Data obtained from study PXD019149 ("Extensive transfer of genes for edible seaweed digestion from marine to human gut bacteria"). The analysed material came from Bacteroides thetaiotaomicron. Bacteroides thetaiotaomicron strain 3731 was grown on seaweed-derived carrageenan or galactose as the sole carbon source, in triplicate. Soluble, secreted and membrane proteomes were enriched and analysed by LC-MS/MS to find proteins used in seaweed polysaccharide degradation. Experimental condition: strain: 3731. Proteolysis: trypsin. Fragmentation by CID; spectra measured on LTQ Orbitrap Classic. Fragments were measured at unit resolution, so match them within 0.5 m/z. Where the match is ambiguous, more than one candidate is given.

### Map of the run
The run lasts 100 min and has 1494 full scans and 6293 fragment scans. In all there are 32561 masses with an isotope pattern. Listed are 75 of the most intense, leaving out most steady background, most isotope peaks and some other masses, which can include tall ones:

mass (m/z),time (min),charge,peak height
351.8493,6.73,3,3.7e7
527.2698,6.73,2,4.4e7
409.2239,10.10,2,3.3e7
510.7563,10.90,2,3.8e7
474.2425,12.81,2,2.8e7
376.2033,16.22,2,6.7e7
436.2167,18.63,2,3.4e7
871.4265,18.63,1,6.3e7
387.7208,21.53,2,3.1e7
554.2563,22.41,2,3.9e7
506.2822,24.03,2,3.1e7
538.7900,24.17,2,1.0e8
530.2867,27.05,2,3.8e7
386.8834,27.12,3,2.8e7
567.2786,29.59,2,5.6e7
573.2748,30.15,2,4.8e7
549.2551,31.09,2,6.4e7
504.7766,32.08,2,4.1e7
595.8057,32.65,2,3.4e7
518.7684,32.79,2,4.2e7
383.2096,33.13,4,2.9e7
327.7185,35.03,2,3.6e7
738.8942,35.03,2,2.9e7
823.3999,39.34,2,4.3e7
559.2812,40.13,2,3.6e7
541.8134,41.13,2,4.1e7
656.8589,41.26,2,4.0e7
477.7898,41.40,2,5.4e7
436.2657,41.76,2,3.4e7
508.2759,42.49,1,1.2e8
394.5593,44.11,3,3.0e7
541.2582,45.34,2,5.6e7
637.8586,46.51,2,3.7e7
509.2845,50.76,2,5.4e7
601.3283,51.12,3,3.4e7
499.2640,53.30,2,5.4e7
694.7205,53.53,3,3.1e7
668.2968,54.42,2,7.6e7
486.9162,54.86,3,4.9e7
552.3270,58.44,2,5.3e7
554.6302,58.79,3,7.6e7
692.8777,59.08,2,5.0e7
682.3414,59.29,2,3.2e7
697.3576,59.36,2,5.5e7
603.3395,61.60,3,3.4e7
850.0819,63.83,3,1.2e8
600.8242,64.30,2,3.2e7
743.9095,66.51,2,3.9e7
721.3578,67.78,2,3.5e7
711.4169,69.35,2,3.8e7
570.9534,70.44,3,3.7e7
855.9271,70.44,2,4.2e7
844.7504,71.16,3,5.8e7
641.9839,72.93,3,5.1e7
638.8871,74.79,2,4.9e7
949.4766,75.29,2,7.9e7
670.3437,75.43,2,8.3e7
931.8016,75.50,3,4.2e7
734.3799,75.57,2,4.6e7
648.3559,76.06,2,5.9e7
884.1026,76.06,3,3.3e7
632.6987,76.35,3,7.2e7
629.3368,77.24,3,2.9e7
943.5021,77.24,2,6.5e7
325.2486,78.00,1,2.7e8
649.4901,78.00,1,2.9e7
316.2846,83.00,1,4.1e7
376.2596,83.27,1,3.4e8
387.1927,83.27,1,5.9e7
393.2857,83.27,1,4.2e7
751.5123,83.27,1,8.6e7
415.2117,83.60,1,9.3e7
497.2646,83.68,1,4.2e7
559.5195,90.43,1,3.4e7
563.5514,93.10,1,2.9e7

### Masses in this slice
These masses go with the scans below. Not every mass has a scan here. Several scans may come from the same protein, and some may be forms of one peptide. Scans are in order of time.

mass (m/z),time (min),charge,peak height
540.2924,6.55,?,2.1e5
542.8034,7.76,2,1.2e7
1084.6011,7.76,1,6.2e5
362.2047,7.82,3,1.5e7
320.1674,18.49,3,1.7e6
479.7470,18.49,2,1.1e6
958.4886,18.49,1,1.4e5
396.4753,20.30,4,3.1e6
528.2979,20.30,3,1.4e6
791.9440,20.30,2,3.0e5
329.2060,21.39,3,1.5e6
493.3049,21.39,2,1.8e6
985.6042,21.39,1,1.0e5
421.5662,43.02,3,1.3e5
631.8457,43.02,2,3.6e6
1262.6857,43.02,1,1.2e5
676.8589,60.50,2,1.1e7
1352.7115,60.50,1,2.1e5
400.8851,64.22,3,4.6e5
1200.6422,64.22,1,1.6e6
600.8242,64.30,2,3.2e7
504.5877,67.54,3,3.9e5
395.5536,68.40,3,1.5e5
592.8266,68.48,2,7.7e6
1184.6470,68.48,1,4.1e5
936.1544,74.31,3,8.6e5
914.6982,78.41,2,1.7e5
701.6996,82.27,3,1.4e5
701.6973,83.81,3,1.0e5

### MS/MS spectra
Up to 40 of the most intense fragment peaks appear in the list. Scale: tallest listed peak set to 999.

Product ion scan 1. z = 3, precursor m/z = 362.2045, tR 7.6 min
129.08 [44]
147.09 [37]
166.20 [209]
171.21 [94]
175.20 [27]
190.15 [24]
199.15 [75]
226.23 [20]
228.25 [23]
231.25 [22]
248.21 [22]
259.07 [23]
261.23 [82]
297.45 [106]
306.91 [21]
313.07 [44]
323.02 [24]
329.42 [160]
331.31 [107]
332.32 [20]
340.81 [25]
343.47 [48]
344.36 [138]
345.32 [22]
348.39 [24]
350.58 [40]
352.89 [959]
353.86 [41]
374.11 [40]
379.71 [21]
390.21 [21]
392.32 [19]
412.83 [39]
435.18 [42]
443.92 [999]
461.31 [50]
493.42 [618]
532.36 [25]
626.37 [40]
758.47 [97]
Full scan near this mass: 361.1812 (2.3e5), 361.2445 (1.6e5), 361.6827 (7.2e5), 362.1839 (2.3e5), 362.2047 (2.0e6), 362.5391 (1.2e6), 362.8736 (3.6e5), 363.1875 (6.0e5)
Ion assignments: 147.09: y_1 | 171.21: a_2 | 199.15: b_2 | 231.25: y_4++ | 261.23: y_2 | 329.42: y_9+++ | 331.31: y_6++ | 348.39: b_7++ | 379.71: y_7++ | 390.21: y_3 | 412.83: b_8++ | 443.92: y_8++ | 461.31: y_4 | 493.42: y_9++ | 532.36: y_5 | 758.47: y_7
Best candidate: VVKPEAAENK
Confidence: 99%
Alternative assignments: none
From: Sigma-54 modulation protein (BT_2741, Q8A462)

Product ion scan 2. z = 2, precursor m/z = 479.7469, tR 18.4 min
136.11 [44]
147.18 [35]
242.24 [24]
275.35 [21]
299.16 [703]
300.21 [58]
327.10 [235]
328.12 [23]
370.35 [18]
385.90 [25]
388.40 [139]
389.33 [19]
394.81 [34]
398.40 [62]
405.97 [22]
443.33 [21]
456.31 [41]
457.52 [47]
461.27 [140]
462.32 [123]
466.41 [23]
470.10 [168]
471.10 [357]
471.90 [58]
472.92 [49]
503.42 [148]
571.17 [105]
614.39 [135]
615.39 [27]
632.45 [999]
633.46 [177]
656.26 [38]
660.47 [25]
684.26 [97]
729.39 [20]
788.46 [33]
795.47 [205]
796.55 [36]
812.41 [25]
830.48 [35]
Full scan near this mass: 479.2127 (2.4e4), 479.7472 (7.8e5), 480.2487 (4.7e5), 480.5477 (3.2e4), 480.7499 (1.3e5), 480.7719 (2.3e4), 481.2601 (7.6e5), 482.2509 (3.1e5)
Ion assignments: 147.18: y_1 | 275.35: y_2 | 299.16: a_2 | 327.10: b_2 | 370.35: y_3-H2O | 388.40: y_3 | 389.33: y_3 iso1 | 456.31: b_3 | 471.10: parent-H2O++ | 503.42: y_4 | 571.17: b_4 | 614.39: y_5-H2O | 632.45: y_5 | 633.46: y_5 iso1 | 684.26: b_5 | 795.47: y_6 | 796.55: y_6 iso1 | 812.41: b_6
Best candidate: YYEDIKK
Confidence: 99%
Alternative assignments: none
From: Sigma-54 modulation protein (BT_2741, Q8A462)

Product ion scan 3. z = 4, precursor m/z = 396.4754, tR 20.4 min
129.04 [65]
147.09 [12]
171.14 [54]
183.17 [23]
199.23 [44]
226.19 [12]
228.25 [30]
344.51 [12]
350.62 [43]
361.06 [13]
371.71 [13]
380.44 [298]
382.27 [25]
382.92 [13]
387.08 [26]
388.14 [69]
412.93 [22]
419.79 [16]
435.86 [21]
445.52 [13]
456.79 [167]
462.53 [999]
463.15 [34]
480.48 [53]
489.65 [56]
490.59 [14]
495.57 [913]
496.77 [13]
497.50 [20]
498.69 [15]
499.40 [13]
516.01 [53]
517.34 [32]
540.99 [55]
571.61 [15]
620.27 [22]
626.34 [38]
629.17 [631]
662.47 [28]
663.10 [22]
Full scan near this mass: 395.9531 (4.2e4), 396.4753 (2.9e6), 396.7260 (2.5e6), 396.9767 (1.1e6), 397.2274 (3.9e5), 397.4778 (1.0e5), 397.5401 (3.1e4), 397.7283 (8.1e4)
Against scan 1, this peptide measures about 498.28 Da heavier. Shared peaks include that scan's b_2 and b_8++. Moved by the same mass, divided by the ion's charge: that scan's y_4++ to 480.48 (y_9++ here), y_7++ to 629.17 (y_12++ here), y_9+++ to 495.57 (y_14+++ here).
Ion assignments: 171.14: a_2 | 199.23: b_2 | 380.44: y_7++ | 412.93: b_8++ | 462.53: y_13+++ | 480.48: y_9++ | 495.57: y_14+++ | 516.01: y_10++ | 517.34: y_5 | 629.17: y_12++ | 662.47: b_13++
Best candidate: VVKPEAAENKEAGIK
Confidence: 99%
Alternative assignments: none
From: Sigma-54 modulation protein (BT_2741, Q8A462)

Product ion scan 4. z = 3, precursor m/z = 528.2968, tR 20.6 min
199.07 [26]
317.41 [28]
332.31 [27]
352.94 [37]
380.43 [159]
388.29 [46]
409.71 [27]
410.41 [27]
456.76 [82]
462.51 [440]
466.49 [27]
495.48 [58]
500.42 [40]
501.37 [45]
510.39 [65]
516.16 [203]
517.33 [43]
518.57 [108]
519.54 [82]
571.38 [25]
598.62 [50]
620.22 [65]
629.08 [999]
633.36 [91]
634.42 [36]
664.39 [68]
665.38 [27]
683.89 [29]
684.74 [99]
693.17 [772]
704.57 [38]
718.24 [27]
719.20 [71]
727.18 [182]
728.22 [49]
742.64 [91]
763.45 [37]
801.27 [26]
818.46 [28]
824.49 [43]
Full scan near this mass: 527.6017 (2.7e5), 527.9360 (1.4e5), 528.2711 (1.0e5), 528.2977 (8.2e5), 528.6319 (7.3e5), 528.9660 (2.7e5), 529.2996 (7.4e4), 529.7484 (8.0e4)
The same neutral mass as scan 3, in a different charge state and at about the same time. Shared peaks include scan 3's b_2, y_7++, y_10++, y_12++ and y_13+++.
Ion assignments: 199.07: b_2 | 317.41: y_3 | 380.43: y_7++ | 388.29: y_4 | 462.51: y_13+++ | 516.16: y_10++ | 598.62: b_11++ | 629.08: y_12++ | 693.17: y_13++ | 719.20: b_14++ | 742.64: y_14++ | 824.49: b_8
Best candidate: VVKPEAAENKEAGIK
Confidence: 99%
Alternative assignments: none
From: Sigma-54 modulation protein (BT_2741, Q8A462)

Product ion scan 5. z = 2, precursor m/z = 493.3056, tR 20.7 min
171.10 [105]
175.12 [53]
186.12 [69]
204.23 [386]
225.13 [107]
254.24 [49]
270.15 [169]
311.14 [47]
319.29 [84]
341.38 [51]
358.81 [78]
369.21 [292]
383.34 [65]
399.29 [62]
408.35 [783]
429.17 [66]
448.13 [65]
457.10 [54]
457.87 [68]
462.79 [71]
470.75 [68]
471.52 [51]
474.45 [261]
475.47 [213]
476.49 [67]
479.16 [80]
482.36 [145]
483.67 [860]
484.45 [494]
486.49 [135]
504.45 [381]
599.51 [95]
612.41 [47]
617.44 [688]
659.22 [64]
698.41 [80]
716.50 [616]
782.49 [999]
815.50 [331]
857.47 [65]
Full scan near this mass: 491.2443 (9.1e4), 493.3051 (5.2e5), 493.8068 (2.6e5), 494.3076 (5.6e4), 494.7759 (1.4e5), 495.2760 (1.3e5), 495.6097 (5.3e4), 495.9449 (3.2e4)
Ion assignments: 171.10: b_2 | 186.12: y_2-H2O | 204.23: y_2 | 270.15: b_3 | 319.29: y_3 | 341.38: a_4 | 358.81: y_7++ | 369.21: b_4 | 408.35: y_8++ | 429.17: y_4-H2O | 457.87: y_9++ | 482.36: b_5 | 504.45: y_5 | 599.51: y_6-H2O | 617.44: y_6 | 698.41: y_7-H2O | 716.50: y_7 | 782.49: b_8 | 815.50: y_8
Best candidate: AVVVIGKDGK
Confidence: 99%
Alternative assignments: none
From: Thiol peroxidase (tpx, A0A0P0FKD8)

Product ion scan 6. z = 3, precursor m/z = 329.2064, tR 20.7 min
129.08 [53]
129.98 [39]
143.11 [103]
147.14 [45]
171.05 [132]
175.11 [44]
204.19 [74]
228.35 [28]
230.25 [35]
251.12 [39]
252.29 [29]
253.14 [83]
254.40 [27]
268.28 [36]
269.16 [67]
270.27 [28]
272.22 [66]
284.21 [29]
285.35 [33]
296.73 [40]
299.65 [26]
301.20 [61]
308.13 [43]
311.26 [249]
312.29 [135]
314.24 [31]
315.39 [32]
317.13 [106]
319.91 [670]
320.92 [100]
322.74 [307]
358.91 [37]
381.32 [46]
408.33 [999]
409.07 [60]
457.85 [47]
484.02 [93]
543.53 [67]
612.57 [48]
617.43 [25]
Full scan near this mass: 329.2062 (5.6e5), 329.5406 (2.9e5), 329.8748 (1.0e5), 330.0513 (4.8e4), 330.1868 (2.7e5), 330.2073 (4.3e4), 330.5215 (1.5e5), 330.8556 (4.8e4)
The same neutral mass as scan 5, at another charge and at about the same time. Shared peaks include scan 5's b_2, y_2, y_6, y_7++, y_8++ and y_9++.
Ion assignments: 143.11: a_2 | 147.14: y_1 | 171.05: b_2 | 204.19: y_2 | 253.14: y_5++ or b_3-NH3 | 358.91: y_7++ | 408.33: y_8++ | 457.85: y_9++ | 617.43: y_6
Best candidate: AVVVIGKDGK
Confidence: 99%
Alternative assignments: none
From: Thiol peroxidase (tpx, A0A0P0FKD8)

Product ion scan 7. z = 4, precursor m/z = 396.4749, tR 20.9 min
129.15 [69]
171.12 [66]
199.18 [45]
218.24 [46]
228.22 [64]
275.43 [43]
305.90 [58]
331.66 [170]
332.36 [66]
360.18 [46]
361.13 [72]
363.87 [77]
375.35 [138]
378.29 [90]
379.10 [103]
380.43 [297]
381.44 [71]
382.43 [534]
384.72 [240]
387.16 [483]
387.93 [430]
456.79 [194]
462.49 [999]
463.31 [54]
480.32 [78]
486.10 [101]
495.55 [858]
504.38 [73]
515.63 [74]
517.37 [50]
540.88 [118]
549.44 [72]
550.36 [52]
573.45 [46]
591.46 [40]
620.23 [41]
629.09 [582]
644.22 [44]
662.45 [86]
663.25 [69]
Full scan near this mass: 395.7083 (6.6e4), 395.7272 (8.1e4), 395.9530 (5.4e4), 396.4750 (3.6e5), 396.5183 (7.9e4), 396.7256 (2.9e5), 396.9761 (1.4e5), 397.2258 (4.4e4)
The same neutral mass as scan 4, at another charge and at about the same time. Recurring here: that scan's b_2, y_7++, y_12++ and y_13+++.
Ion assignments: 129.15: y_1-H2O | 171.12: a_2 | 199.18: b_2 | 380.43: y_7++ | 387.16: y_11+++ | 462.49: y_13+++ | 480.32: y_9++ | 495.55: y_14+++ | 517.37: y_5 | 629.09: y_12++ | 662.45: b_13++
Best candidate: VVKPEAAENKEAGIK
Confidence: 99%
Alternative assignments: none
From: Sigma-54 modulation protein (BT_2741, Q8A462)

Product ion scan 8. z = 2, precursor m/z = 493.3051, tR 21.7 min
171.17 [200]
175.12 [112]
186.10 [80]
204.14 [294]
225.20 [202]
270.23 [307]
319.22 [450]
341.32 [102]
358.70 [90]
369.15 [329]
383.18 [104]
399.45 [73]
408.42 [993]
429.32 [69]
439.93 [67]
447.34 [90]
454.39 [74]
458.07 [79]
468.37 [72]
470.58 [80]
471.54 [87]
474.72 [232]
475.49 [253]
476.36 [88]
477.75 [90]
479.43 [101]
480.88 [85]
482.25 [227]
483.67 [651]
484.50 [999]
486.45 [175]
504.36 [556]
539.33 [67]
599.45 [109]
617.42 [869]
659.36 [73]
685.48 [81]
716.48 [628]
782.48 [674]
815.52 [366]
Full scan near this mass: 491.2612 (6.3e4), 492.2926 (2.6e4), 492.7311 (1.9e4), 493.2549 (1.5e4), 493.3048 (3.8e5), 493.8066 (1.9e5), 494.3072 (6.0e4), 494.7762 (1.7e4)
The same precursor as scan 5. Shared peaks include that scan's y_3, y_5, y_6, y_7, y_7++, y_8, y_8++ and y_9++.
Ion assignments: 171.17: b_2 | 186.10: y_2-H2O | 204.14: y_2 | 270.23: b_3 | 319.22: y_3 | 341.32: a_4 | 358.70: y_7++ | 369.15: b_4 | 399.45: y_8-H2O++ | 408.42: y_8++ | 429.32: y_4-H2O | 447.34: y_4 | 454.39: a_5 | 458.07: y_9++ | 482.25: b_5 | 484.50: parent-H2O++ | 504.36: y_5 | 539.33: b_6 | 599.45: y_6-H2O | 617.42: y_6 | 716.48: y_7 | 782.48: b_8 | 815.52: y_8
Best candidate: AVVVIGKDGK
Confidence: 99%
Alternative assignments: none
From: Thiol peroxidase (tpx, A0A0P0FKD8)

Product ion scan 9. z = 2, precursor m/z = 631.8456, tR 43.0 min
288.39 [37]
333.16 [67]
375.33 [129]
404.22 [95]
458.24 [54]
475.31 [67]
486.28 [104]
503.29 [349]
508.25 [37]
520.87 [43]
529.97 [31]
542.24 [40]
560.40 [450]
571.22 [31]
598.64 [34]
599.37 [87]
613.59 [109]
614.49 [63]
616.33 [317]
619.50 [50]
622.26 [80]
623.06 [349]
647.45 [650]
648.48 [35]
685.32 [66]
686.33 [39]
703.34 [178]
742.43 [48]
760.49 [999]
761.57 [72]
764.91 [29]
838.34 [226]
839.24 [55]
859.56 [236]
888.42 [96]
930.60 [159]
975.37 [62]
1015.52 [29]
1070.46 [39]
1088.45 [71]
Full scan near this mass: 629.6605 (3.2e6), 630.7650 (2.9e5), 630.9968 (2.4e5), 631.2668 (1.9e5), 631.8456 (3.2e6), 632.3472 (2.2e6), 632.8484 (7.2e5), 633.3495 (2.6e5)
Ion assignments: 333.16: b_3 | 375.33: y_3 | 404.22: b_4 | 475.31: a_5 | 486.28: b_5-NH3 or y_4-NH3 | 503.29: y_4 or b_5 | 520.87: y_10-H2O++ | 529.97: y_10++ | 542.24: y_5-H2O | 560.40: y_5 | 599.37: b_6-NH3 | 616.33: b_6 | 623.06: parent-H2O++ | 647.45: y_6 | 648.48: y_6 iso1 | 685.32: b_7-H2O | 703.34: b_7 | 760.49: y_7 | 761.57: y_7 iso1 | 859.56: y_8 | 888.42: b_9 | 930.60: y_9 | 975.37: b_10
Best candidate: FGQAVLSGQSIR
Confidence: 99%
Alternative assignments: none
From: MaoC family dehydratase (GAO51_25615, A0A6I0M2Q5)

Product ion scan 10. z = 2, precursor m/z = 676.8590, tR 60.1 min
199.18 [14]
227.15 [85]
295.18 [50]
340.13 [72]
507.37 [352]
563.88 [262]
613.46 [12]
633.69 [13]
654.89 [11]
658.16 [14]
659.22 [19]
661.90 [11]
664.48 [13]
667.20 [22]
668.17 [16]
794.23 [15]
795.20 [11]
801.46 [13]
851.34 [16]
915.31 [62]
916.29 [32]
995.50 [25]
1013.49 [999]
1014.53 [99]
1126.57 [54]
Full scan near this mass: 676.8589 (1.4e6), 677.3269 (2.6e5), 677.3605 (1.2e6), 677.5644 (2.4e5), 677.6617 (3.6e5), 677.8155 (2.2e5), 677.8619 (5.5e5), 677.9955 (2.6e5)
Ion assignments: 227.15: b_2 | 340.13: b_3 | 507.37: y_9++ | 563.88: y_10++ | 995.50: y_9-H2O | 1013.49: y_9 | 1014.53: y_9 iso1 | 1126.57: y_10
Best candidate: ILIPN(+0.98)GEFYASK
Confidence: 85%
Alternative assignments: another sequence or form [15%]
From: Sigma-54 modulation protein (BT_2741, Q8A462)

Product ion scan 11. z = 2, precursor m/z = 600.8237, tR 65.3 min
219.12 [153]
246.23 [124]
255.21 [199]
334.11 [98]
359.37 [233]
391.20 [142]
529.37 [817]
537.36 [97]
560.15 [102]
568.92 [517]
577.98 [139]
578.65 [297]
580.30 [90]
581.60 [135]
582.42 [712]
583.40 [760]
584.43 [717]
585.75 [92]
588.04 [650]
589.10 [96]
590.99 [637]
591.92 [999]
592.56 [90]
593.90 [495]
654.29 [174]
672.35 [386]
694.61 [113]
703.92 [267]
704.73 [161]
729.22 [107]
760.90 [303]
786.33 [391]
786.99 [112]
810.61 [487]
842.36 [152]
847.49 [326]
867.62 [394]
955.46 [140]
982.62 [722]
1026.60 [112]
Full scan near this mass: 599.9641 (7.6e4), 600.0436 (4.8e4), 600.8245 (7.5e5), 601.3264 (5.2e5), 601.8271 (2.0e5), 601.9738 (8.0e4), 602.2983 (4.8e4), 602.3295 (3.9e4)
Ion assignments: 219.12: b_2 | 246.23: y_2 | 334.11: b_3 | 359.37: y_3 | 391.20: b_4 | 529.37: y_5 | 583.40: b_6-H2O or y_6-NH3 | 591.92: parent-H2O++ | 654.29: b_7-H2O | 672.35: b_7 | 810.61: y_8 | 842.36: b_9 | 867.62: y_9 | 955.46: b_10 | 982.62: y_10 | 1026.60: b_11
Best candidate: M(+15.99)ADGPLAGLLAR
Confidence: 99%
Alternative assignments: none
From: Thiol peroxidase (tpx, A0A0P0FKD8)

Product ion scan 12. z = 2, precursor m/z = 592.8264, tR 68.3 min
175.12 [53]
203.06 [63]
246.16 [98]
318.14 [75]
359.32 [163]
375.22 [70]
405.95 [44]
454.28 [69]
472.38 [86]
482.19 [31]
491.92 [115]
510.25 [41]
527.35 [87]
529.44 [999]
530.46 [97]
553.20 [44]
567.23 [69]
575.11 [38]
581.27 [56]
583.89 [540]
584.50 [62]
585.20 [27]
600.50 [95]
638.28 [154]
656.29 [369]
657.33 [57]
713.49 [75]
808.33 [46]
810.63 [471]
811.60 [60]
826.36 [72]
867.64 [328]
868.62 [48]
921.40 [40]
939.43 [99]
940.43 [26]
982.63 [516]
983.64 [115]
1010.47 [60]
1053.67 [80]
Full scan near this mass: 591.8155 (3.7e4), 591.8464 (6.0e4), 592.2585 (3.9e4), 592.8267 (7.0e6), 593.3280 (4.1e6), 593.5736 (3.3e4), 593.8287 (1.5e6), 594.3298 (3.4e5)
Relative to scan 11, this peptide measures about 15.99 Da lighter. The peaks in common include that scan's y_2, y_3, y_5, y_8, y_9 and y_10. Shifted by that mass: scan 11's b_2 to 203.06, b_3 to 318.14, b_4 to 375.22, b_7 to 656.29, b_9 to 826.36.
Ion assignments: 203.06: b_2 | 246.16: y_2 | 318.14: b_3 | 359.32: y_3 | 375.22: b_4 | 405.95: y_8++ | 454.28: b_5-H2O | 472.38: y_4 | 491.92: y_10++ | 527.35: y_11++ | 529.44: y_5 | 530.46: y_5 iso1 | 567.23: b_6-H2O | 583.89: parent-H2O++ | 585.20: b_6 | 600.50: y_6 | 638.28: b_7-H2O | 656.29: b_7 | 657.33: b_7 iso1 | 810.63: y_8 | 811.60: y_8 iso1 | 826.36: b_9 | 867.64: y_9 | 868.62: y_9 iso1 | 939.43: b_10 | 940.43: b_10 iso1 | 982.63: y_10 | 983.64: y_10 iso1 | 1010.47: b_11 | 1053.67: y_11
Best candidate: MADGPLAGLLAR
Confidence: 99%
Alternative assignments: none
From: Thiol peroxidase (tpx, A0A0P0FKD8)

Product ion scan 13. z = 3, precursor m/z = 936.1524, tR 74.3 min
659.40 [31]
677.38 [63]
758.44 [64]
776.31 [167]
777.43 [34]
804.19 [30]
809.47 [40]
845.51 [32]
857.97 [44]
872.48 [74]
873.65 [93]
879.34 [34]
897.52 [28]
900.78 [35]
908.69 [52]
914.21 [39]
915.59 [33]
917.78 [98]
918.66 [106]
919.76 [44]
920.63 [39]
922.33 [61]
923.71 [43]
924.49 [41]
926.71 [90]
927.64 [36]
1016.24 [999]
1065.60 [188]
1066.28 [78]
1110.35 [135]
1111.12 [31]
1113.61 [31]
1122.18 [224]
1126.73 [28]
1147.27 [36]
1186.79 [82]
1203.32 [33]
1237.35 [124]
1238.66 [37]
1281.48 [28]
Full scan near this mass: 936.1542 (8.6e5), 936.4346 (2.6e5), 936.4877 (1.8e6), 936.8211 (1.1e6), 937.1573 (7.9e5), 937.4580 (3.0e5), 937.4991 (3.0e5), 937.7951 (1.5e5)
Ion assignments: 659.40: b_6-H2O | 677.38: b_6 | 758.44: b_7-H2O | 776.31: b_7 | 777.43: b_7 iso1 | 873.65: b_8 | 1016.24: y_18++ | 1065.60: y_19++ | 1122.18: y_20++ | 1186.79: y_21++ | 1237.35: y_22++
Best candidate: VAYTELVPEITQEPDYEKALAAVKE
Confidence: 90%
Alternative assignments: none
From: Thiol peroxidase (tpx, A0A0P0FKD8)

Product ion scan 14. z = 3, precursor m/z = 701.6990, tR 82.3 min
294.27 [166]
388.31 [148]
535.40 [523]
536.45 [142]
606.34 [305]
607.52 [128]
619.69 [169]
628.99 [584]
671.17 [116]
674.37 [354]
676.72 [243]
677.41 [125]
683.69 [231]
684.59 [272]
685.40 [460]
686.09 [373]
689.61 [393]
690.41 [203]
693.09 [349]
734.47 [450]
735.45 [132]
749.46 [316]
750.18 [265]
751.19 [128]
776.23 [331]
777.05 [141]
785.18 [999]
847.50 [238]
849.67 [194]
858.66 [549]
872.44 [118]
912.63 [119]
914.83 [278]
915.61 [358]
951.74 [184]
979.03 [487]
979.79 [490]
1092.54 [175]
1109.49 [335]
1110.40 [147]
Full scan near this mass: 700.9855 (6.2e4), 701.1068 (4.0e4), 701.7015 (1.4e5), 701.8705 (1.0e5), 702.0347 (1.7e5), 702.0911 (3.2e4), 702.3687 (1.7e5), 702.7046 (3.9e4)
Ion assignments: 388.31: y_3 | 535.40: y_4 | 536.45: y_4 iso1 | 606.34: y_5 | 607.52: y_5 iso1 | 628.99: b_11++ | 685.40: b_12++ | 689.61: y_12++ | 734.47: y_6 | 735.45: y_6 iso1 | 749.46: b_13++ | 785.18: b_14++ | 847.50: y_7 | 849.67: b_15-H2O++ | 858.66: b_15++ | 912.63: b_8 | 914.83: b_16++ | 979.03: b_17++
Best candidate: IQSIHFDASEQLQAFIQK
Confidence: 99%
Alternative assignments: none
From: Sigma-54 modulation protein (BT_2741, Q8A462)

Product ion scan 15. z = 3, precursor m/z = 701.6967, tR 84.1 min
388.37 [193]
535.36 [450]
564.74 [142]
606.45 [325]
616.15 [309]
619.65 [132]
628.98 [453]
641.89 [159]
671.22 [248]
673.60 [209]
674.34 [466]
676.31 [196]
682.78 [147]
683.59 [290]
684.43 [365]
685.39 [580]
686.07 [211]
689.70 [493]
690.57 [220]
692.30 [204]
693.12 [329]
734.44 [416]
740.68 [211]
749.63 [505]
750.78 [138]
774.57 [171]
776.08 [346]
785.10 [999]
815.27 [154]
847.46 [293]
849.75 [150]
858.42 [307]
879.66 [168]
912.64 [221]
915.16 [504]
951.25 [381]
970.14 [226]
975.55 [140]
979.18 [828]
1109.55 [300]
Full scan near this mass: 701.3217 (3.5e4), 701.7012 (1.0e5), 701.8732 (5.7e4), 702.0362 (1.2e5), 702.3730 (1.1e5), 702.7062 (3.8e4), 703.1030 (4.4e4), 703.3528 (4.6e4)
The same precursor as scan 14, but 2 min later. Recurring here: that scan's b_16++, b_17++, y_3, y_4, y_5, y_6, y_7 and y_12++.
Ion assignments: 388.37: y_3 | 535.36: y_4 | 564.74: b_10++ | 606.45: y_5 | 628.98: b_11++ | 676.31: b_12-H2O++ | 685.39: b_12++ | 689.70: y_12++ | 734.44: y_6 | 740.68: b_13-H2O++ | 749.63: b_13++ | 776.08: b_14-H2O++ | 785.10: b_14++ | 847.46: y_7 | 858.42: b_15++ | 912.64: b_8 | 915.16: b_16++ | 970.14: b_17-H2O++ | 975.55: y_8 | 979.18: b_17++
Best candidate: IQSIHFDASEQLQAFIQK
Confidence: 90%
Alternative assignments: none
From: Sigma-54 modulation protein (BT_2741, Q8A462)

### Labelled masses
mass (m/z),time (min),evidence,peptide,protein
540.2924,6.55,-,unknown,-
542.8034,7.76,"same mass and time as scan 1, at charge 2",VVKPEAAENK,Sigma-54 modulation protein (Q8A462)
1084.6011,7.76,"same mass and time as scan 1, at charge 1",VVKPEAAENK,Sigma-54 modulation protein (Q8A462)
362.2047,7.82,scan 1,VVKPEAAENK,Sigma-54 modulation protein (Q8A462)
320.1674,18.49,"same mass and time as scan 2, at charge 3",YYEDIKK,Sigma-54 modulation protein (Q8A462)
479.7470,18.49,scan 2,YYEDIKK,Sigma-54 modulation protein (Q8A462)
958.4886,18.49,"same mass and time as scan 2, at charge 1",YYEDIKK,Sigma-54 modulation protein (Q8A462)
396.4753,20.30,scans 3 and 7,VVKPEAAENKEAGIK,Sigma-54 modulation protein (Q8A462)
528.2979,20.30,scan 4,VVKPEAAENKEAGIK,Sigma-54 modulation protein (Q8A462)
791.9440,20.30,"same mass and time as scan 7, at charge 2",VVKPEAAENKEAGIK,Sigma-54 modulation protein (Q8A462)
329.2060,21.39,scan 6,AVVVIGKDGK,tpx
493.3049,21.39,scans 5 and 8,AVVVIGKDGK,tpx
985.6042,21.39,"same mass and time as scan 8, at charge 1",AVVVIGKDGK,tpx
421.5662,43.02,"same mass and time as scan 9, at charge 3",FGQAVLSGQSIR,MaoC family dehydratase (A0A6I0M2Q5)
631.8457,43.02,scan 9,FGQAVLSGQSIR,MaoC family dehydratase (A0A6I0M2Q5)
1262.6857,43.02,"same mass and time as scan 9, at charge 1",FGQAVLSGQSIR,MaoC family dehydratase (A0A6I0M2Q5)
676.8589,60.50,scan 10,ILIPN(+0.98)GEFYASK,Sigma-54 modulation protein (Q8A462)
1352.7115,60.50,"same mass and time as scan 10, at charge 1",ILIPN(+0.98)GEFYASK,Sigma-54 modulation protein (Q8A462)
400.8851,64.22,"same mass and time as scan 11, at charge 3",M(+15.99)ADGPLAGLLAR,tpx
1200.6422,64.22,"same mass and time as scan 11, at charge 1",M(+15.99)ADGPLAGLLAR,tpx
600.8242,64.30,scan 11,M(+15.99)ADGPLAGLLAR,tpx
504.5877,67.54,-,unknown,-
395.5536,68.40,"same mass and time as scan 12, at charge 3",MADGPLAGLLAR,tpx
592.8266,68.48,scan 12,MADGPLAGLLAR,tpx
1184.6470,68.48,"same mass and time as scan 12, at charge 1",MADGPLAGLLAR,tpx
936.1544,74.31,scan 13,VAYTELVPEITQEPDYEKALAAVKE,tpx
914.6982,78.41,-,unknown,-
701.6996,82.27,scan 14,IQSIHFDASEQLQAFIQK,Sigma-54 modulation protein (Q8A462)
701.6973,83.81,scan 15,IQSIHFDASEQLQAFIQK,Sigma-54 modulation protein (Q8A462)

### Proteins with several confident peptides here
- Scans 1, 2, 3, 4, 7, 10, 14 and 15: 5 peptides of Sigma-54 modulation protein (BT_2741, Q8A462). These scans cover residues 5-22, 30-36 and 43-69 of its 99 residues.
- Scans 5, 6, 8, 11, 12 and 13: 3 peptides of Thiol peroxidase (tpx, A0A0P0FKD8). These scans cover residues 121-167 of its 167 residues.